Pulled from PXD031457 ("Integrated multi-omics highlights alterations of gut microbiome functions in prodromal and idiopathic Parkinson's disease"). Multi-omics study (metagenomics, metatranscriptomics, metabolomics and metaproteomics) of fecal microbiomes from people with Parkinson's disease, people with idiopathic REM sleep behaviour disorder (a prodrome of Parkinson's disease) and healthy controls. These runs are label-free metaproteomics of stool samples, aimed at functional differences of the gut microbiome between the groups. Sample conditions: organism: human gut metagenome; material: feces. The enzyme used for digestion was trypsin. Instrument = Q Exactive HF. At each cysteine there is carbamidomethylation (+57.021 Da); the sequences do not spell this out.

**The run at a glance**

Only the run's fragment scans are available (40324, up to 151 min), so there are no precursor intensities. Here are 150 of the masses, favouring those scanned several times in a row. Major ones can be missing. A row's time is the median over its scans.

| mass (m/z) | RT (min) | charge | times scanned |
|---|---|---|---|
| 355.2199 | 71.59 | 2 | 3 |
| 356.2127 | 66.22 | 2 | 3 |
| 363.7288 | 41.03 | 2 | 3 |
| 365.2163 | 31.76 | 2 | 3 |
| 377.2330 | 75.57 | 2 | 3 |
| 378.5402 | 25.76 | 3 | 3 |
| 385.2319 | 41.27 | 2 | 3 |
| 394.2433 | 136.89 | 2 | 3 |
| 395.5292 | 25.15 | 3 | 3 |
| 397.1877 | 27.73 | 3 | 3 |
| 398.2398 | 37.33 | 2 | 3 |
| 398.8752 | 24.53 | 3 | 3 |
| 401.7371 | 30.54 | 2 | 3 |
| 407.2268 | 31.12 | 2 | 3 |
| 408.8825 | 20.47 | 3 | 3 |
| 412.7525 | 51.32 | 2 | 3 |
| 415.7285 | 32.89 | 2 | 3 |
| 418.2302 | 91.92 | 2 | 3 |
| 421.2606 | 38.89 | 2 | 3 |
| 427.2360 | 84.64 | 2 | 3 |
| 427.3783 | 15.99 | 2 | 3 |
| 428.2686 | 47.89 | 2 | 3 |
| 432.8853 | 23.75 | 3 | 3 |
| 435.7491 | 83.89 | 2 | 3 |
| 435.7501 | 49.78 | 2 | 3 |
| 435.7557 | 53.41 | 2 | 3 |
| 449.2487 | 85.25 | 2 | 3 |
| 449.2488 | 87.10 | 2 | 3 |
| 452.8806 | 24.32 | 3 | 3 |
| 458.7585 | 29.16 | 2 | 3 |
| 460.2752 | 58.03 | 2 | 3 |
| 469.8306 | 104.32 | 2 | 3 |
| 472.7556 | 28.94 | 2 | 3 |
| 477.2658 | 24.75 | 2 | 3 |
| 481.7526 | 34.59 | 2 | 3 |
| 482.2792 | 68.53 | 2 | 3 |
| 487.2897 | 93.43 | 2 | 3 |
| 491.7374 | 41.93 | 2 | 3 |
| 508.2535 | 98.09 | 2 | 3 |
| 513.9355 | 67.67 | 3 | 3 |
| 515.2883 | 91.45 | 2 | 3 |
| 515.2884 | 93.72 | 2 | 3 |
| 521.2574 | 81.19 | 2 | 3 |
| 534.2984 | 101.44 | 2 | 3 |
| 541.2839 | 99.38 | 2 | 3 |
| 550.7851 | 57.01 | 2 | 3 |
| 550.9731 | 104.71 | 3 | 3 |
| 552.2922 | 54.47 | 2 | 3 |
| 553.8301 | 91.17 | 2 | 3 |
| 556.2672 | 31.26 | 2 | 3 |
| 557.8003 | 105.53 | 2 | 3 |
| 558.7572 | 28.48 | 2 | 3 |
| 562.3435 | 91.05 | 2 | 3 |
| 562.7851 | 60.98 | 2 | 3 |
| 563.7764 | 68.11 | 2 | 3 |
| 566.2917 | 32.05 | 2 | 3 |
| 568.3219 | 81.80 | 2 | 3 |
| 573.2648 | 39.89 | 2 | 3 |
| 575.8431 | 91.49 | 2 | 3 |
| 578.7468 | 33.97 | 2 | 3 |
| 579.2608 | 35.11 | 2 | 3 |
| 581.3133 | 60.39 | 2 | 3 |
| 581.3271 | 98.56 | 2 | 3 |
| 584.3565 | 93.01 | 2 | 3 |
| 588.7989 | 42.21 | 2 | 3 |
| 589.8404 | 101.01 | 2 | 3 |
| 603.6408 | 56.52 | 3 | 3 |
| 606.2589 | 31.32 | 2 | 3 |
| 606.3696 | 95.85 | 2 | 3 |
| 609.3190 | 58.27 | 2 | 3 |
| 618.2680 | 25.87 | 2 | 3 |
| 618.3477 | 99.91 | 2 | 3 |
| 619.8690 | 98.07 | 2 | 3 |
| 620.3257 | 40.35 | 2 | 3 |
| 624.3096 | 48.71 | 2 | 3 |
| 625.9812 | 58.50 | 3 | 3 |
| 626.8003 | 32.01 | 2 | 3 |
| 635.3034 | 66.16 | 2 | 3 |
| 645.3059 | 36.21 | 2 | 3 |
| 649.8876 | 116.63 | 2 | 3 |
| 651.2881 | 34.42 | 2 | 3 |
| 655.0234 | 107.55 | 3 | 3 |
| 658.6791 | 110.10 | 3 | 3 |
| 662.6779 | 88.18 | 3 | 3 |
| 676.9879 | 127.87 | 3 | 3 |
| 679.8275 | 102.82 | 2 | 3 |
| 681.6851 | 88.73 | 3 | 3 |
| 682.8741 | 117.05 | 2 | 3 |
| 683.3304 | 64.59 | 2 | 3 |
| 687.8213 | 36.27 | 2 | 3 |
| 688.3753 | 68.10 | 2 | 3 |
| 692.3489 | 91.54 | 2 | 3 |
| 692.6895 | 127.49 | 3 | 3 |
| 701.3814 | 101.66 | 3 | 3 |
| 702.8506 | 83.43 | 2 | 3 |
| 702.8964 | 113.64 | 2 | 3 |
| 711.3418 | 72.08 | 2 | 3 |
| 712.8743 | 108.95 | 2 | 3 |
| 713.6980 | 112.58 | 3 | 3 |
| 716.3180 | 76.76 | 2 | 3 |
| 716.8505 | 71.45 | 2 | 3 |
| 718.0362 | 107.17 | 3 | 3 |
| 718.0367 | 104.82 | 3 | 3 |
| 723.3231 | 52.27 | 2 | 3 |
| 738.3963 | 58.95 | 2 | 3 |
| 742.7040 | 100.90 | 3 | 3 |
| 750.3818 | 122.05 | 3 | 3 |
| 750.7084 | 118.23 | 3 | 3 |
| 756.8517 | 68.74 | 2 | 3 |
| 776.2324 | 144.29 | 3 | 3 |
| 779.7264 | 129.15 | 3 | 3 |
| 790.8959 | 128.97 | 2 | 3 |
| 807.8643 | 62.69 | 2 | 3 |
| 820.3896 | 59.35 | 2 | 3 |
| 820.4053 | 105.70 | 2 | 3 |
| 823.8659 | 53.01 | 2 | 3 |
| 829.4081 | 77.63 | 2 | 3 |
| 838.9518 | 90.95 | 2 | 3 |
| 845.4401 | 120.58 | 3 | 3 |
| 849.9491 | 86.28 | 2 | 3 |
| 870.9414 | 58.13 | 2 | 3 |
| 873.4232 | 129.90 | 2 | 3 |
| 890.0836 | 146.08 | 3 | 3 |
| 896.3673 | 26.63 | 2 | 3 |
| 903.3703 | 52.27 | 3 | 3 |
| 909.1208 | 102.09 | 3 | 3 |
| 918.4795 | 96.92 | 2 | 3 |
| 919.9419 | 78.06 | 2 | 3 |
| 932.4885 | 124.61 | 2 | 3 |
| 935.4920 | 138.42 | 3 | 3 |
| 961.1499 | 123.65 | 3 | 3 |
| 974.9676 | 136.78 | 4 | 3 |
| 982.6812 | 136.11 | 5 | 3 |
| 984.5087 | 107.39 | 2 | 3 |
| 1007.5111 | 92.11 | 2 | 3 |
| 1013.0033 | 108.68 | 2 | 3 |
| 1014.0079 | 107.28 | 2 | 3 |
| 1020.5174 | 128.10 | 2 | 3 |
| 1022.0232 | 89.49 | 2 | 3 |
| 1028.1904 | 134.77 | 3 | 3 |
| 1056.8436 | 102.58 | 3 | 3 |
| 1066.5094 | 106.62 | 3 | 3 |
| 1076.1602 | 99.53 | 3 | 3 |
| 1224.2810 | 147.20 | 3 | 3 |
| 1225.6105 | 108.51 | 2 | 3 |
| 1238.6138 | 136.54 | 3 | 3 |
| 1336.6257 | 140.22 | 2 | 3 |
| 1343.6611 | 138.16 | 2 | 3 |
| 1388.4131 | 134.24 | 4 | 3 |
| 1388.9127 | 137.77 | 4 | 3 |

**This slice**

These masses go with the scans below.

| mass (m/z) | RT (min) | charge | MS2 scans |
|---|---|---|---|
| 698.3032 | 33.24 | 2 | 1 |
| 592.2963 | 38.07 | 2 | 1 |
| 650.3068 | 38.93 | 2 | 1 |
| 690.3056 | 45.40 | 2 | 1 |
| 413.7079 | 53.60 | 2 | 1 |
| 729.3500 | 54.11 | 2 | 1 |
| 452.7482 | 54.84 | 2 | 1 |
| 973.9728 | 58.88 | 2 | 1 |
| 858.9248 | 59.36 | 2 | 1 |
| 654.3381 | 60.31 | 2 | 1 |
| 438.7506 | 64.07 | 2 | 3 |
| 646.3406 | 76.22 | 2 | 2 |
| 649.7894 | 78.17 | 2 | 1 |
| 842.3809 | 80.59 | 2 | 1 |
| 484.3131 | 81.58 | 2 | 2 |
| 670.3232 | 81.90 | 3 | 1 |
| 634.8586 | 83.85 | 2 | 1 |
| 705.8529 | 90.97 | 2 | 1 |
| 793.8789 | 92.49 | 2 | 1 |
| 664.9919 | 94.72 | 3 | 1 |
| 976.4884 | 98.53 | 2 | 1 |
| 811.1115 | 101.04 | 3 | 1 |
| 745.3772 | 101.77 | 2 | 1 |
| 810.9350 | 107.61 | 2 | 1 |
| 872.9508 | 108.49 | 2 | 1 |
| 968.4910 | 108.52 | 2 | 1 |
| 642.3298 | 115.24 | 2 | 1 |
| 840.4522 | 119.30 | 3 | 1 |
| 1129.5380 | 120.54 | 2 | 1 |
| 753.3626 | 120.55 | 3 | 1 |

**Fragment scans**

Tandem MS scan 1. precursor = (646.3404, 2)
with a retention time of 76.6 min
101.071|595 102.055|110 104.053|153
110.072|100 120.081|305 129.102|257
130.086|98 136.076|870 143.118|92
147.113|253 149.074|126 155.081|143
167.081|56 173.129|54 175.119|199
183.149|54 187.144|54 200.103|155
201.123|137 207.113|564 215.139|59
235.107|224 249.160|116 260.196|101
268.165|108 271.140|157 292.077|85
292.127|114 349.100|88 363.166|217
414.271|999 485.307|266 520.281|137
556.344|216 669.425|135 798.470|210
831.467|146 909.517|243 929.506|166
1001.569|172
Ions assigned: 147.113 = y1 | 260.196 = y2 | 414.271 = y4 | 485.307 = y5 | 556.344 = y6 | 669.425 = y7 | 798.470 = y8 | 929.506 = y9 | 235.107 = b2 | 363.166 = b3 | 129.102 = y1-H2O | 130.086 = y1-NH3 | 520.281 = y10-H2O²⁺ | 207.113 = a2 | 155.081 = PG internal | 268.165 = PGL internal | 292.127 = YQ internal | 101.071 = immonium Q | 102.055 = immonium E | 104.053 = immonium M | 136.076 = immonium Y
Candidates, best first: {"AYQMEIAAPGLK": 0.99}

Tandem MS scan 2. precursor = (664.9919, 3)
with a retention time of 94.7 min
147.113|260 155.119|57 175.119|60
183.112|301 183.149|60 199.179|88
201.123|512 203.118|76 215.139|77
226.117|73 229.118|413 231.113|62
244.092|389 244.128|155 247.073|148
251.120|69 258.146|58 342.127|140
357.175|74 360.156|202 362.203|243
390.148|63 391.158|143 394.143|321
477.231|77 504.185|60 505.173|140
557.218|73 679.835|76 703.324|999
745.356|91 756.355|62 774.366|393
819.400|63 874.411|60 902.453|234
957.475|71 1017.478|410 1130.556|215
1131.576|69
Ions assigned: 147.113 = y1 | 362.203 = y3 | 477.231 = y4 | 703.324 = y6 | 774.366 = y7 | 902.453 = y8 | 1017.478 = y9 | 1130.556 = y10 | 679.835 = y12²⁺ | 745.356 = y13²⁺ | 229.118 = b2 | 357.175 = b3 | 258.146 = y2-NH3 | 756.355 = y7-H2O | 874.411 = y15-NH3²⁺ | 201.123 = a2 | 244.092 = DQ internal | 244.128 = DK internal | 247.073 = MD internal | 342.127 = PED internal | 360.156 = MDL internal | 391.158 = DQF internal | 394.143 = FMD internal | 557.218 = PEDSQ internal | 1131.576 = y10+i
Candidates, best first: {"LDQFMDLIDKAPEDSQK": 0.99}

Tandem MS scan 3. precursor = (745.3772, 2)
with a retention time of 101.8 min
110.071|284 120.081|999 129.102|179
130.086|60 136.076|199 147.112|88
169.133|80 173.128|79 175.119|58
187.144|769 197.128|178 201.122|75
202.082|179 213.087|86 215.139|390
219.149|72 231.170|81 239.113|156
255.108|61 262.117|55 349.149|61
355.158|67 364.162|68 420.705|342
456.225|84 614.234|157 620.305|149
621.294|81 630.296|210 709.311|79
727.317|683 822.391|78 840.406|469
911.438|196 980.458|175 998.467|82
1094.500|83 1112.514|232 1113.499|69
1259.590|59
Ions assigned: 231.170 = y2 | 239.113 = b2 | 614.234 = b6 | 727.317 = b7 | 364.162 = b7²⁺ | 840.406 = b8 | 420.705 = b8²⁺ | 911.438 = b9 | 456.225 = b9²⁺ | 998.467 = b10 | 1112.514 = b11 | 1259.590 = b12 | 630.296 = b12²⁺ | 709.311 = b7-H2O | 355.158 = b7-H2O²⁺ | 822.391 = b8-H2O | 980.458 = b10-H2O | 1094.500 = b11-H2O | 621.294 = b12-H2O²⁺ | 187.144 = TL-CO internal | 197.128 = TL-H2O internal | 202.082 = SN internal | 215.139 = TL internal | 262.117 = NF internal | 349.149 = SNF internal | 110.071 = immonium H | 120.081 = immonium F | 1113.499 = b11+i
Candidates, best first: {"HTCGGTLIASNFVL": 0.99}

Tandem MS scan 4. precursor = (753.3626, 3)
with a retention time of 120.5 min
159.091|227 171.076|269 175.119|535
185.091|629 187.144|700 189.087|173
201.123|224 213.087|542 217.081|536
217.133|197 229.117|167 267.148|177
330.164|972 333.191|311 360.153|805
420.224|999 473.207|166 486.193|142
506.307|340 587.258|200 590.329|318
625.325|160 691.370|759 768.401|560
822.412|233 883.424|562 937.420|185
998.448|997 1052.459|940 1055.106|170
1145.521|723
Ions assigned: 333.191 = y2 | 420.224 = y3 | 267.148 = y4²⁺ | 590.329 = y5 | 691.370 = y6 | 822.412 = y7 | 937.420 = y8 | 1052.459 = y9 | 217.081 = b2 | 330.164 = b3 | 189.087 = a2 | 201.123 = IS internal | 229.117 = DL internal | 159.091 = immonium W
Candidates, best first: {"TDLLEQAGYTIDDMTGISWK as its M+1 isotope": 0.99}

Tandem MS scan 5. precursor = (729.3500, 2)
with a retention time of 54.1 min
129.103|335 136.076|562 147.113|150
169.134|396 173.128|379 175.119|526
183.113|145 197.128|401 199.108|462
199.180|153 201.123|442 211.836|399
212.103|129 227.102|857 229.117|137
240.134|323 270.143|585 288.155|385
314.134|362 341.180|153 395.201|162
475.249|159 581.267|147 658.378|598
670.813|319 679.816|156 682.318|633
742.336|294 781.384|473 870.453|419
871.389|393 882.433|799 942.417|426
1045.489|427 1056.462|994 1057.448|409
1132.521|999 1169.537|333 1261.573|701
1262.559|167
Ions assigned: 175.119 = y1 | 395.201 = y3 | 581.267 = y5 | 682.318 = y6 | 781.384 = y7 | 882.433 = y8 | 1045.489 = y9 | 1132.521 = y10 | 1261.573 = y11 | 679.816 = y12²⁺ | 197.128 = b2 | 670.813 = y12-H2O²⁺ | 169.134 = a2 | 173.128 = TV-CO internal | 183.113 = TV-H2O internal | 199.108 = PE-CO internal | 201.123 = TV internal | 227.102 = PE internal | 314.134 = PES internal | 136.076 = immonium Y | 1262.559 = y11+i
Candidates, best first: {"VPESYTVTGEGYR": 0.99}

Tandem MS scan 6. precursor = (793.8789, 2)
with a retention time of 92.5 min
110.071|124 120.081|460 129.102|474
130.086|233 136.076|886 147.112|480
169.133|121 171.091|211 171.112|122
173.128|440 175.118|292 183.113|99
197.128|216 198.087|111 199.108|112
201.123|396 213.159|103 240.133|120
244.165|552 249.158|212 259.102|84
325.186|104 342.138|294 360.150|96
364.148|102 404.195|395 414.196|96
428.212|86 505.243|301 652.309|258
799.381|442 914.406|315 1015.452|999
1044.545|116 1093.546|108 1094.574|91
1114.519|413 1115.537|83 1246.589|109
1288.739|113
Ions assigned: 147.112 = y1 | 244.165 = y2 | 404.195 = y3 | 505.243 = y4 | 652.309 = y5 | 799.381 = y6 | 914.406 = y7 | 1015.452 = y8 | 1114.519 = y9 | 201.123 = b2 | 129.102 = y1-H2O | 130.086 = y1-NH3 | 183.113 = b2-H2O | 240.133 = b3-H2O | 173.128 = a2 | 259.102 = SGN internal | 360.150 = SGNT internal | 364.148 = TDF internal | 120.081 = immonium F | 1115.537 = y9+i
Candidates, best first: {"ISGNTVTDFFTCPK": 0.99}

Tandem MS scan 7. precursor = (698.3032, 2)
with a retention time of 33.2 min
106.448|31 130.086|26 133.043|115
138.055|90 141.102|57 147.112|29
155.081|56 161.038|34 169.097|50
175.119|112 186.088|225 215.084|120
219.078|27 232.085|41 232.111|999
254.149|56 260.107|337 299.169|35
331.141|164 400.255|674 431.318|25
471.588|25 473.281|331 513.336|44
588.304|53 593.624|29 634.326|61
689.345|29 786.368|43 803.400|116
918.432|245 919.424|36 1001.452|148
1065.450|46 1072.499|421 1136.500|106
Ions assigned: 175.119 = y1 | 473.281 = y4 | 588.304 = y5 | 689.345 = y6 | 803.400 = y7 | 918.432 = y8 | 1065.450 = y9 | 1136.500 = y10 | 260.107 = b2 | 331.141 = b3 | 786.368 = y7-NH3 | 1001.452 = y9-CH4SO | 1072.499 = y10-CH4SO | 133.043 = a1 | 232.111 = a2 | 219.078 = AM(ox) internal | 299.169 = GLQ internal | 919.424 = y8+i
Candidates, best first: {"CVAM(ox)DNTDGLQR": 0.99}

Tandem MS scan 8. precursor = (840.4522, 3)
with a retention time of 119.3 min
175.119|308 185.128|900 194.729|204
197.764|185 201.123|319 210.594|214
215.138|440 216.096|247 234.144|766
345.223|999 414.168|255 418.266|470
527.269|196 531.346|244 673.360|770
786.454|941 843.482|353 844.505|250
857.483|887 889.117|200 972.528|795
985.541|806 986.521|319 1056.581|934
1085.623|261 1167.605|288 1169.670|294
Ions assigned: 234.144 = y2 | 418.266 = y4 | 531.346 = y5 | 345.223 = y7²⁺ | 786.454 = y8 | 843.482 = y9 | 972.528 = y10 | 1085.623 = y11 | 1167.605 = y22²⁺ | 185.128 = b2 | 201.123 = y4-NH3²⁺
Candidates, best first: {"AIEGTEFESLKDLLEGPSAIAISK as its M+1 isotope": 0.90}

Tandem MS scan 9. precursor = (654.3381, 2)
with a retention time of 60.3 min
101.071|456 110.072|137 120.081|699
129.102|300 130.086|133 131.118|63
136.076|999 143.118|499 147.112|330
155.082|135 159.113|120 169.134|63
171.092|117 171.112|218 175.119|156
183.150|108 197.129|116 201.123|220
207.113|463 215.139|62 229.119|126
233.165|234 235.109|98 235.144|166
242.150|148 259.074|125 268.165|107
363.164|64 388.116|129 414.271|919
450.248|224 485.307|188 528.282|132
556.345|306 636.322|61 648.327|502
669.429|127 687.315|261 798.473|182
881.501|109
Compared with scan 1, this peptide measures about 16.00 Da heavier. Recurring here: that scan's b2, b3, y1, y4, y5, y6, y7 and y8.
Ions assigned: 147.112 = y1 | 414.271 = y4 | 485.307 = y5 | 556.345 = y6 | 669.429 = y7 | 798.473 = y8 | 235.109 = b2 | 363.164 = b3 | 129.102 = y1-H2O | 130.086 = y1-NH3 | 881.501 = y9-CH4SO | 528.282 = y10-H2O²⁺ | 207.113 = a2 | 143.118 = GL-CO internal | 155.082 = PG internal | 171.112 = GL internal | 268.165 = PGL internal | 101.071 = immonium Q | 136.076 = immonium Y
Candidates, best first: {"AYQM(ox)EIAAPGLK": 0.99}

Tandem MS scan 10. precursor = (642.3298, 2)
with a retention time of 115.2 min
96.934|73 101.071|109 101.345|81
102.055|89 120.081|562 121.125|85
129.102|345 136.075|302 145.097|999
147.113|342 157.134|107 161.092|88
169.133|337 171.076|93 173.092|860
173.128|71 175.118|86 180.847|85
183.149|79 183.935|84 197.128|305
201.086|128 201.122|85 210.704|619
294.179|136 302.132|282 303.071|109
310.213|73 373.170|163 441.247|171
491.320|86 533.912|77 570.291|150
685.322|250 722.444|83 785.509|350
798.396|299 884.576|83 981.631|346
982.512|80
Ions assigned: 147.113 = y1 | 294.179 = y2 | 441.247 = y3 | 570.291 = y4 | 685.322 = y5 | 798.396 = y6 | 982.512 = y8 | 173.092 = b2 | 302.132 = b3 | 373.170 = b4 | 129.102 = y1-H2O | 145.097 = a2 | 201.086 = AE internal | 102.055 = immonium E | 120.081 = immonium F
Candidates, best first: {"TAEAILDEFFK": 0.99}

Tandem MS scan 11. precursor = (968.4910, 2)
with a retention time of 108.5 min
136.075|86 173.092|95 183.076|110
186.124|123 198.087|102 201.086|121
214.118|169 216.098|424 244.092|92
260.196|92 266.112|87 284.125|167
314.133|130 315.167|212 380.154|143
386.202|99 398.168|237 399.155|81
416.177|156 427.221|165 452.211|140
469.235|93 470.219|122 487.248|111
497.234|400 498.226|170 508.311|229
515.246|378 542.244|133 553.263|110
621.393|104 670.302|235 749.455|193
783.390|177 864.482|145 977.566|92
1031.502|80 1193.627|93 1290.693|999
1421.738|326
Ions assigned: 260.196 = y2 | 508.311 = y4 | 621.393 = y5 | 749.455 = y6 | 864.482 = y7 | 977.566 = y8 | 1290.693 = y11 | 1421.738 = y12 | 201.086 = b2 | 416.177 = b4 | 515.246 = b5 | 183.076 = b2-H2O | 284.125 = b3-H2O | 398.168 = b4-H2O | 497.234 = b5-H2O | 173.092 = a2 | 487.248 = a5 | 186.124 = NV-CO internal | 198.087 = TN-H2O internal | 214.118 = NV internal | 216.098 = TN internal | 244.092 = DQ internal | 314.133 = PSE internal | 315.167 = TNV internal | 386.202 = ATNV internal | 427.221 = PSEI internal | 542.244 = PSEID internal | 670.302 = PSEIDQ internal
Candidates, best first: {"EATNVMPSEIDQITFLK": 0.99}

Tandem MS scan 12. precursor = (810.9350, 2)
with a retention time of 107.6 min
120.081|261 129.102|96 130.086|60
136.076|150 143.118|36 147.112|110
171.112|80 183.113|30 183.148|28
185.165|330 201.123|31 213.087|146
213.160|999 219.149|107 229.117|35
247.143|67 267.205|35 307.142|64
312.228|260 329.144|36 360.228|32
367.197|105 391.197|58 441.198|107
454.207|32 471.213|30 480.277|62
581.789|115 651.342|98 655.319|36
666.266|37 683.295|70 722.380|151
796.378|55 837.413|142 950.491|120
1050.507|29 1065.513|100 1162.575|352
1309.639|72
Ions assigned: 147.112 = y1 | 367.197 = y3 | 480.277 = y4 | 651.342 = y6 | 722.380 = y7 | 837.413 = y8 | 950.491 = y9 | 1065.513 = y10 | 1162.575 = y11 | 581.789 = y11²⁺ | 1309.639 = y12 | 655.319 = y12²⁺ | 213.160 = b2 | 312.228 = b3 | 129.102 = y1-H2O | 130.086 = y1-NH3 | 185.165 = a2 | 143.118 = IG-CO internal | 171.112 = IG internal | 201.123 = DL-CO internal | 213.087 = PD internal | 219.149 = VF-CO internal | 229.117 = DL internal | 247.143 = VF internal | 360.228 = LVF internal | 441.198 = PDLD internal | 120.081 = immonium F | 136.076 = immonium Y
Candidates, best first: {"VLVFPDLDAGNIGYK": 0.99}

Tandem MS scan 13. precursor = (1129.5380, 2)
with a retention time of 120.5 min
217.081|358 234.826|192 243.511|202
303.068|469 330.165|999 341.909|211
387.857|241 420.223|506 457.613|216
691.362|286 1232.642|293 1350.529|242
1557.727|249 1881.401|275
Ions assigned: 420.223 = y3 | 1557.727 = y14 | 217.081 = b2 | 330.165 = b3
Candidates, best first: {"TDLLEQAGYTIDDMTGISWK as its M+1 isotope": 0.90}

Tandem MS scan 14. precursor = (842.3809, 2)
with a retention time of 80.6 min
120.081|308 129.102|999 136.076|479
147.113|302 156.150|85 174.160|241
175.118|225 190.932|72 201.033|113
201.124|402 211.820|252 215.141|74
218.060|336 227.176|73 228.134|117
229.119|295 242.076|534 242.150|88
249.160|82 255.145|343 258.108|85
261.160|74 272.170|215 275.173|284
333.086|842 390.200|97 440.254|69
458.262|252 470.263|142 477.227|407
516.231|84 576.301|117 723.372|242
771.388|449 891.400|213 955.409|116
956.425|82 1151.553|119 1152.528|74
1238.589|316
Ions assigned: 147.113 = y1 | 275.173 = y3 | 390.200 = y4 | 477.227 = y5 | 576.301 = y6 | 723.372 = y7 | 1151.553 = y11 | 1238.589 = y12 | 218.060 = b2 | 333.086 = b3 | 129.102 = y1-H2O | 201.124 = y2-NH3 | 120.081 = immonium F
Candidates, best first: {"GCDISADEIFVSDGAK": 0.99}

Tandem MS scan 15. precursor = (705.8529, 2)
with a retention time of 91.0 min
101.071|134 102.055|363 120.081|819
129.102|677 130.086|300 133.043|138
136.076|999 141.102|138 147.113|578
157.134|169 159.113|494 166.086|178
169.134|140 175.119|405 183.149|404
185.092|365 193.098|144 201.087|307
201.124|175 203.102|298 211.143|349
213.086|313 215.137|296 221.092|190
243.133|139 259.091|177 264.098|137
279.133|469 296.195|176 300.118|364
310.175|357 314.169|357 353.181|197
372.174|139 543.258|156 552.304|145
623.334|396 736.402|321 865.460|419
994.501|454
Ions assigned: 147.113 = y1 | 310.175 = y2 | 552.304 = y4 | 623.334 = y5 | 865.460 = y7 | 994.501 = y8 | 129.102 = y1-H2O | 130.086 = y1-NH3 | 213.086 = b2-H2O | 300.118 = b3-H2O | 102.055 = a1 | 203.102 = a2 | 201.087 = AE internal | 215.137 = EI-CO internal | 243.133 = EI internal | 259.091 = EE internal | 314.169 = EIA internal | 372.174 = EEI internal | 136.076 = immonium Y
Candidates, best first: {"ETSVEEIAELYK": 0.98}

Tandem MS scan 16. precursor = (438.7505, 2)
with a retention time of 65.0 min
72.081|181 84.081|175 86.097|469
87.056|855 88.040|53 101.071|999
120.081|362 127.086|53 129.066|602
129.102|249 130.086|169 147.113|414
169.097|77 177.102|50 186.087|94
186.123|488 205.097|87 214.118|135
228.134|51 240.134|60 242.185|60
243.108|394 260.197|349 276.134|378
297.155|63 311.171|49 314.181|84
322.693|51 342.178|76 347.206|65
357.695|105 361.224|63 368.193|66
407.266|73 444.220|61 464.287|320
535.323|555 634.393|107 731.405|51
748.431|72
Ions assigned: 147.113 = y1 | 260.197 = y2 | 407.266 = y3 | 464.287 = y4 | 535.323 = y5 | 634.393 = y6 | 748.431 = y7 | 129.066 = b2 | 243.108 = b3 | 342.178 = b4 | 129.102 = y1-H2O | 130.086 = y1-NH3 | 242.185 = y2-H2O | 731.405 = y7-NH3 | 101.071 = a2 | 314.181 = a4 | 177.102 = GF-CO internal | 186.087 = AN internal | 186.123 = NV-CO internal | 205.097 = GF internal | 214.118 = NV internal | 228.134 = VAG internal | 276.134 = AGF internal | 72.081 = immonium V | 84.081 = immonium K-NH3 | 86.097 = immonium L/I | 87.056 = immonium N | 120.081 = immonium F
Candidates, best first: {"GANVAGFLK": 0.99}

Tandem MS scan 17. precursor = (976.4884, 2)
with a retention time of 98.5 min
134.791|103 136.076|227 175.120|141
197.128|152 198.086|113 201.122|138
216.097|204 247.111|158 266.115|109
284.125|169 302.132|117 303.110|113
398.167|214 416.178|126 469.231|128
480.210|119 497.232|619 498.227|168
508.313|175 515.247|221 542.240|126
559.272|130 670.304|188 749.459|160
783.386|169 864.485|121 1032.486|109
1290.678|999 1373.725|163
Relative to scan 11, this peptide measures about 15.99 Da heavier. Recurring here: that scan's b4, b5, y4, y6, y7 and y11.
Ions assigned: 508.313 = y4 | 749.459 = y6 | 864.485 = y7 | 1290.678 = y11 | 302.132 = b3 | 416.178 = b4 | 515.247 = b5 | 1373.725 = y12-CH4SO | 284.125 = b3-H2O | 398.167 = b4-H2O | 497.232 = b5-H2O | 498.227 = b5-NH3 | 198.086 = TN-H2O internal | 216.097 = TN internal | 247.111 = VM(ox) internal | 542.240 = PSEID internal | 670.304 = PSEIDQ internal
Candidates, best first: {"EATNVM(ox)PSEIDQITFLK": 0.90}

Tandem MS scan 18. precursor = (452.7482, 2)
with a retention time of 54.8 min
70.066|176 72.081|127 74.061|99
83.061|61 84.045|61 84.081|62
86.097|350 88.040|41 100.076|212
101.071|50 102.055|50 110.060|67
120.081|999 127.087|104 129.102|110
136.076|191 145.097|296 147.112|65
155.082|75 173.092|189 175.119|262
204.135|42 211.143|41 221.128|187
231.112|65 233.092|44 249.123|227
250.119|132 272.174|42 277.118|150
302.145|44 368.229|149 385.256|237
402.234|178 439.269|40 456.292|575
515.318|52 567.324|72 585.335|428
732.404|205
Ions assigned: 175.119 = y1 | 385.256 = y3 | 456.292 = y4 | 585.335 = y5 | 732.404 = y6 | 173.092 = b2 | 368.229 = y3-NH3 | 439.269 = y4-NH3 | 567.324 = y5-H2O | 155.082 = b2-H2O | 145.097 = a2 | 211.143 = PL internal | 221.128 = TF-CO internal | 231.112 = TF-H2O internal | 249.123 = TF internal | 277.118 = FE internal | 70.066 = immonium P | 74.061 = immonium T | 84.045 = immonium E-H2O | 86.097 = immonium L/I | 102.055 = immonium E | 120.081 = immonium F
Candidates, best first: {"ATFEAPLR": 0.99}

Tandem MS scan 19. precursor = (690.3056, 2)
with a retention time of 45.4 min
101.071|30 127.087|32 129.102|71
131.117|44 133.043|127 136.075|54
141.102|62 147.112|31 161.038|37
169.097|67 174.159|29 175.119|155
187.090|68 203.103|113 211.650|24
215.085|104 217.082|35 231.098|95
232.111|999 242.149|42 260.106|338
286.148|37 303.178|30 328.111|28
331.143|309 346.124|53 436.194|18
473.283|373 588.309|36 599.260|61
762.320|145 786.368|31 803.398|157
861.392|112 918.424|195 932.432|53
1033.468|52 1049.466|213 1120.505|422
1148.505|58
Compared with scan 7, the neutral mass is about 16.00 Da lighter. Shared peaks include that scan's b2, b3, y1, y4, y5, y7 and y8. Moved by the same mass: scan 7's y9 to 1049.466, y10 to 1120.505.
Ions assigned: 175.119 = y1 | 303.178 = y2 | 473.283 = y4 | 588.309 = y5 | 803.398 = y7 | 918.424 = y8 | 1049.466 = y9 | 1120.505 = y10 | 260.106 = b2 | 331.143 = b3 | 286.148 = y2-NH3 | 786.368 = y7-NH3 | 133.043 = a1 | 232.111 = a2 | 217.082 = TD internal | 242.149 = LQ internal | 101.071 = immonium Q
Candidates, best first: {"CVAMDNTDGLQR": 0.99}

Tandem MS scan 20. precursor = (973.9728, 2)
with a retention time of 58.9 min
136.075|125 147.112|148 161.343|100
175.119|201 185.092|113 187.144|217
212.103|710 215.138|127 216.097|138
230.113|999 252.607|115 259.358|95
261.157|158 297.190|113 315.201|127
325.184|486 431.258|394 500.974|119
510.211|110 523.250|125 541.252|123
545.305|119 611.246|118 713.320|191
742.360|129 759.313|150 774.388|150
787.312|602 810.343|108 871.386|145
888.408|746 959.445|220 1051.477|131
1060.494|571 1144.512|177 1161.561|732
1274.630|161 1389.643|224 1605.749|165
Ions assigned: 147.112 = y1 | 261.157 = y2 | 431.258 = y4 | 545.305 = y5 | 774.388 = y7 | 888.408 = y8 | 959.445 = y9 | 1060.494 = y10 | 1161.561 = y11 | 1274.630 = y12 | 1389.643 = y13 | 230.113 = b3 | 871.386 = y8-NH3 | 1144.512 = y11-NH3 | 212.103 = b3-H2O | 325.184 = b4-H2O | 541.252 = b6-NH3 | 187.144 = TI-CO internal | 215.138 = TI internal | 216.097 = NT internal
Candidates, best first: {"GATINTDITTANNDNGLNK": 0.99}

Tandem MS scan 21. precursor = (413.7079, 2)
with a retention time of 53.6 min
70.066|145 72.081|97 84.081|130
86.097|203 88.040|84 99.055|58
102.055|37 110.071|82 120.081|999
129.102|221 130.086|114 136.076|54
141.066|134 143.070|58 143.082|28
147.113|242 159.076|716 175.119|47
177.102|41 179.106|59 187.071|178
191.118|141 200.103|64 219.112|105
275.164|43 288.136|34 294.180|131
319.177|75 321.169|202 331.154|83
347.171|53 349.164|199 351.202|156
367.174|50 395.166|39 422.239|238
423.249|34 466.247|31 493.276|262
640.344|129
Ions assigned: 147.113 = y1 | 294.180 = y2 | 351.202 = y3 | 422.239 = y4 | 493.276 = y5 | 640.344 = y6 | 187.071 = b2 | 129.102 = y1-H2O | 130.086 = y1-NH3 | 88.040 = a1 | 159.076 = a2 | 143.082 = AA internal | 191.118 = AF-CO internal | 200.103 = AAG internal | 219.112 = AF internal | 347.171 = FAAG internal | 84.081 = immonium K-NH3 | 120.081 = immonium F | 423.249 = y4+i
Candidates, best first: {"DAFAAGFK": 0.99}

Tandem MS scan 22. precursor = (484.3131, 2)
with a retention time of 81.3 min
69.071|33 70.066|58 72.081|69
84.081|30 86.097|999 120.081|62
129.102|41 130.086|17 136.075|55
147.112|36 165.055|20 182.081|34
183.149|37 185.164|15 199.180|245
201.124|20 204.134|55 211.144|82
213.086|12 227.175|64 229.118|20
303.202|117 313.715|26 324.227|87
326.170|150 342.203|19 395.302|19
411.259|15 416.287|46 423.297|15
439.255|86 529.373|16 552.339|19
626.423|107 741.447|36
Ions assigned: 147.112 = y1 | 204.134 = y2 | 303.202 = y3 | 416.287 = y4 | 529.373 = y5 | 626.423 = y6 | 313.715 = y6²⁺ | 741.447 = y7 | 227.175 = b2 | 342.203 = b3 | 439.255 = b4 | 552.339 = b5 | 129.102 = y1-H2O | 130.086 = y1-NH3 | 199.180 = a2 | 411.259 = a4 | 183.149 = PL-CO internal | 201.124 = LD-CO internal | 211.144 = PL internal | 213.086 = DP internal | 229.118 = LD internal | 324.227 = PLI internal | 326.170 = LDP internal | 423.297 = PLIV internal | 70.066 = immonium P | 72.081 = immonium V | 84.081 = immonium K-NH3 | 86.097 = immonium L/I
Candidates, best first: {"ILDPLIVGK": 0.99}

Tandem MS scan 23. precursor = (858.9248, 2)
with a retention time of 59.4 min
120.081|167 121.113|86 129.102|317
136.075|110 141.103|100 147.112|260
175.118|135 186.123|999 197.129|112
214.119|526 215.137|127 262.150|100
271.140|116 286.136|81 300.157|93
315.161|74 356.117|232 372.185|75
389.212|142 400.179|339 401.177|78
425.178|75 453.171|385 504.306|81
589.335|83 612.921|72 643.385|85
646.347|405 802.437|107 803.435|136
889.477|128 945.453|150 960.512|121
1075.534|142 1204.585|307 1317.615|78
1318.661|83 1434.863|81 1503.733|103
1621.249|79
Ions assigned: 147.112 = y1 | 389.212 = y4 | 589.335 = y6 | 646.347 = y7 | 802.437 = y9 | 889.477 = y10 | 960.512 = y11 | 1075.534 = y12 | 1204.585 = y13 | 1503.733 = y16 | 214.119 = b2 | 271.140 = b3 | 400.179 = b4 | 129.102 = y1-H2O | 315.161 = y3-NH3 | 372.185 = y4-NH3 | 186.123 = a2 | 286.136 = VGE internal | 300.157 = GEI internal | 401.177 = b4+i
Candidates, best first: {"NVGEIEDASGVGTVGNAK": 0.99}

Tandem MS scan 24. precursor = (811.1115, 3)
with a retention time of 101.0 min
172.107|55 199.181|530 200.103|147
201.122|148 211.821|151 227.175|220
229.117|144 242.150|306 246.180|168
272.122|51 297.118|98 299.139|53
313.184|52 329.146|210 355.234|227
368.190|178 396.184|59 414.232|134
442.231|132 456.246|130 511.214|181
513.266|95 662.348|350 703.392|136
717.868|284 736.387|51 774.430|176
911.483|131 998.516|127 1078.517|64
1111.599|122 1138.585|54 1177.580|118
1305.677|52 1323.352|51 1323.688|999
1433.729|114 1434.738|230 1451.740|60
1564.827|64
Ions assigned: 246.180 = y2 | 703.392 = y7 | 774.430 = y8 | 911.483 = y9 | 456.246 = y9²⁺ | 998.516 = y10 | 1111.599 = y11 | 1323.688 = y13 | 662.348 = y13²⁺ | 1451.740 = y14 | 1564.827 = y15 | 227.175 = b2 | 355.234 = b3 | 1305.677 = y13-H2O | 1433.729 = y14-H2O | 1434.738 = y14-NH3 | 717.868 = y14-NH3²⁺ | 736.387 = b8-H2O | 199.181 = a2 | 172.107 = QA-CO internal | 200.103 = QA internal | 201.122 = LS internal | 229.117 = DI internal | 242.150 = LQ internal | 272.122 = GVD internal | 313.184 = LQA internal | 329.146 = GGVD internal
Candidates, best first: {"LLQAGGVDIIQPDLSHAGGLTEVK": 0.90}

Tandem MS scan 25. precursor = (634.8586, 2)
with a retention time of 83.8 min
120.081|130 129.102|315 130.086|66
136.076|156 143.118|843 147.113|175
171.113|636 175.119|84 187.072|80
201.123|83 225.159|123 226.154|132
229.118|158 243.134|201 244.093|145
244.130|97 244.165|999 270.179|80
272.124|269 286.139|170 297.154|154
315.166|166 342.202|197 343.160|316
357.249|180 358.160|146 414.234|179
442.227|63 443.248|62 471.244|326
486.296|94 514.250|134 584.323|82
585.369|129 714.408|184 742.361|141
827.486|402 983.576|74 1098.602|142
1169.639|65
Ions assigned: 147.113 = y1 | 244.165 = y2 | 357.249 = y3 | 486.296 = y4 | 714.408 = y6 | 827.486 = y7 | 983.576 = y9 | 1098.602 = y10 | 1169.639 = y11 | 171.113 = b2 | 286.139 = b3 | 343.160 = b4 | 442.227 = b5 | 129.102 = y1-H2O | 130.086 = y1-NH3 | 226.154 = y2-H2O | 143.118 = a2 | 315.166 = a4 | 414.234 = a5 | 187.072 = AD internal | 201.123 = EV-CO internal | 229.118 = EV internal | 243.134 = LE internal | 244.093 = ADG internal | 270.179 = GVL internal | 272.124 = DGV internal | 342.202 = VLE internal | 358.160 = EVE internal | 471.244 = LEVE internal
Candidates, best first: {"VADGVLEVEIPK": 0.99}

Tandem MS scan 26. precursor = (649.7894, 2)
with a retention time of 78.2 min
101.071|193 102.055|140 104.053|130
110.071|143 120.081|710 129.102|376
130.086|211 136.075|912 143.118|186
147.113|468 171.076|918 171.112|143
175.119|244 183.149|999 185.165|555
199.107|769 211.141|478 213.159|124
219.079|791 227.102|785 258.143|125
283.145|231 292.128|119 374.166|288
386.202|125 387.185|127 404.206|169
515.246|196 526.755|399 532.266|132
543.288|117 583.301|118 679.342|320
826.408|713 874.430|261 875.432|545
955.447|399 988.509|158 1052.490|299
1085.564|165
Ions assigned: 147.113 = y1 | 404.206 = y3 | 532.266 = y4 | 679.342 = y5 | 826.408 = y6 | 955.447 = y7 | 1052.490 = y8 | 526.755 = y8²⁺ | 129.102 = y1-H2O | 130.086 = y1-NH3 | 258.143 = y2-H2O | 386.202 = y3-H2O | 387.185 = y3-NH3 | 515.246 = y4-NH3 | 219.079 = a2 | 374.166 = PEF internal | 101.071 = immonium Q | 102.055 = immonium E | 104.053 = immonium M | 120.081 = immonium F
Candidates, best first: {"DMPEFFQQEK": 0.99}

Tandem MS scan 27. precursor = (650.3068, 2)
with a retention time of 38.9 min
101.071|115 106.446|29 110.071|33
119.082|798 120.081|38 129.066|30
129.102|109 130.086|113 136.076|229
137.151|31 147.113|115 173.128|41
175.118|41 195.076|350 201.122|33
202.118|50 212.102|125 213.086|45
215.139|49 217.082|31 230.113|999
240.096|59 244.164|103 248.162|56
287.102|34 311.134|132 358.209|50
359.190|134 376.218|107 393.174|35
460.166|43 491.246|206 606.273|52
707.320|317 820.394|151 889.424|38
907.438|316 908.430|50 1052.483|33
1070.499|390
Ions assigned: 147.113 = y1 | 248.162 = y2 | 376.218 = y3 | 491.246 = y4 | 606.273 = y5 | 707.320 = y6 | 907.438 = y8 | 1070.499 = y9 | 230.113 = b2 | 393.174 = b3 | 129.102 = y1-H2O | 130.086 = y1-NH3 | 358.209 = y3-H2O | 359.190 = y3-NH3 | 889.424 = y8-H2O | 212.102 = b2-H2O | 213.086 = b2-NH3 | 202.118 = a2 | 173.128 = SL-CO internal | 201.122 = SL internal | 215.139 = LT internal | 217.082 = TD internal | 460.166 = TDDQ internal | 101.071 = immonium Q | 136.076 = immonium Y | 908.430 = y8+i
Candidates, best first: {"TQYSLTDDQTK": 0.99}

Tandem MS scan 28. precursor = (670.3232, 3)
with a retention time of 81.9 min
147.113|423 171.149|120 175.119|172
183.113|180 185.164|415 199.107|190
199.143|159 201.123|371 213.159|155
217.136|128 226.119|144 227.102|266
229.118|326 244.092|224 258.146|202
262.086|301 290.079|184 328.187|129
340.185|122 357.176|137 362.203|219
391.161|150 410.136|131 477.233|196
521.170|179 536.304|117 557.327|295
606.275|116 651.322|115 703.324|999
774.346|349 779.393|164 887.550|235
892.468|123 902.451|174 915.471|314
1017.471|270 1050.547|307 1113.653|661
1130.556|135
Compared with scan 2, the neutral mass is about 15.99 Da heavier. The peaks in common include that scan's b3, y1, y3, y4, y6, y8, y9 and y10.
Ions assigned: 147.113 = y1 | 362.203 = y3 | 477.233 = y4 | 606.275 = y5 | 703.324 = y6 | 774.346 = y7 | 902.451 = y8 | 1017.471 = y9 | 1130.556 = y10 | 229.118 = b2 | 357.176 = b3 | 258.146 = y2-NH3 | 201.123 = a2 | 199.107 = PE-CO internal | 227.102 = PE internal | 244.092 = DQ internal | 391.161 = DQF internal | 410.136 = FM(ox)D internal
Candidates, best first: {"LDQFM(ox)DLIDKAPEDSQK": 0.99}

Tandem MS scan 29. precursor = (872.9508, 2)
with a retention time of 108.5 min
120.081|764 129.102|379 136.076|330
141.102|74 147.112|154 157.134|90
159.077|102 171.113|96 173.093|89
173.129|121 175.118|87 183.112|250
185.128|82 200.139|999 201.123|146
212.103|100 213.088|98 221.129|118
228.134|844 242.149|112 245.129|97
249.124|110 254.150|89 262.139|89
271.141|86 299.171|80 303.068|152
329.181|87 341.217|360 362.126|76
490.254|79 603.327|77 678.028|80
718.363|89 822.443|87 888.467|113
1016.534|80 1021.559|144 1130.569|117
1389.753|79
Ions assigned: 147.112 = y1 | 262.139 = y2 | 490.254 = y4 | 603.327 = y5 | 718.363 = y6 | 888.467 = y8 | 1016.534 = y9 | 1130.569 = y10 | 228.134 = b2 | 341.217 = b3 | 129.102 = y1-H2O | 200.139 = a2 | 171.113 = AV internal | 245.129 = IM internal | 299.171 = QAV internal
Candidates, best first: {"NIIMAANQAVDLVEDK as its M+1 isotope": 0.99}

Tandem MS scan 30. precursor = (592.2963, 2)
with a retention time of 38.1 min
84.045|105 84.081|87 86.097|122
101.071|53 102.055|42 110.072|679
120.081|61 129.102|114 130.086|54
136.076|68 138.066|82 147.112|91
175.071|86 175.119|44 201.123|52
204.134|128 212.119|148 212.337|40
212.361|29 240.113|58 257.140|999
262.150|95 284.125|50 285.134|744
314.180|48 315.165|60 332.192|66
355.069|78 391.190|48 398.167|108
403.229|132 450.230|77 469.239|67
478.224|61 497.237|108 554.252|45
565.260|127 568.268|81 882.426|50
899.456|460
Ions assigned: 147.112 = y1 | 204.134 = y2 | 332.192 = y3 | 403.229 = y4 | 899.456 = y9 | 450.230 = y9²⁺ | 285.134 = b2 | 129.102 = y1-H2O | 130.086 = y1-NH3 | 314.180 = y3-H2O | 315.165 = y3-NH3 | 882.426 = y9-NH3 | 257.140 = a2 | 284.125 = PGE internal | 398.167 = PGEN internal | 497.237 = PGENV internal | 568.268 = PGENVA internal | 84.045 = immonium E-H2O | 84.081 = immonium K-NH3 | 101.071 = immonium Q | 102.055 = immonium E | 110.072 = immonium H | 120.081 = immonium F
Candidates, best first: {"HFPGENVAQGK": 0.99}

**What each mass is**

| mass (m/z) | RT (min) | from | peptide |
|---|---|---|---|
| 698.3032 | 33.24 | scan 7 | CVAM(ox)DNTDGLQR |
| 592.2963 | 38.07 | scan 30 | HFPGENVAQGK |
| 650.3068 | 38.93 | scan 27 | TQYSLTDDQTK |
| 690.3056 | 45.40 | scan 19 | CVAMDNTDGLQR |
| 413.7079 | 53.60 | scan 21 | DAFAAGFK |
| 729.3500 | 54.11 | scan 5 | VPESYTVTGEGYR |
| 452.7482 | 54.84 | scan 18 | ATFEAPLR |
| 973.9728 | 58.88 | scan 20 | GATINTDITTANNDNGLNK |
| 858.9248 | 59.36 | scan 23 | NVGEIEDASGVGTVGNAK |
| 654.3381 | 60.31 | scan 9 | AYQM(ox)EIAAPGLK |
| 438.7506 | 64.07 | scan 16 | GANVAGFLK |
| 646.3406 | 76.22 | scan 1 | AYQMEIAAPGLK |
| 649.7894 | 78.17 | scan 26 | DMPEFFQQEK |
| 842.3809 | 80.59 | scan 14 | GCDISADEIFVSDGAK |
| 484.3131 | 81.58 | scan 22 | ILDPLIVGK |
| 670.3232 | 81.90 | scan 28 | LDQFM(ox)DLIDKAPEDSQK |
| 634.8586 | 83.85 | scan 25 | VADGVLEVEIPK |
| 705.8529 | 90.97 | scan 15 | ETSVEEIAELYK |
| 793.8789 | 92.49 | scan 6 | ISGNTVTDFFTCPK |
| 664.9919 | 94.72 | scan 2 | LDQFMDLIDKAPEDSQK |
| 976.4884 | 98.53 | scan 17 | EATNVM(ox)PSEIDQITFLK |
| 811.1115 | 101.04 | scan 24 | LLQAGGVDIIQPDLSHAGGLTEVK |
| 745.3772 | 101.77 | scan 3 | HTCGGTLIASNFVL |
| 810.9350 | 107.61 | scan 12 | VLVFPDLDAGNIGYK |
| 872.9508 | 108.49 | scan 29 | NIIMAANQAVDLVEDK as its M+1 isotope |
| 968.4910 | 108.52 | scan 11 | EATNVMPSEIDQITFLK |
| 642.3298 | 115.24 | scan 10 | TAEAILDEFFK |
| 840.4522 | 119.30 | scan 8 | AIEGTEFESLKDLLEGPSAIAISK as its M+1 isotope |
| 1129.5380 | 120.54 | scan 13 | TDLLEQAGYTIDDMTGISWK as its M+1 isotope |
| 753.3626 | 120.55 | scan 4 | TDLLEQAGYTIDDMTGISWK as its M+1 isotope |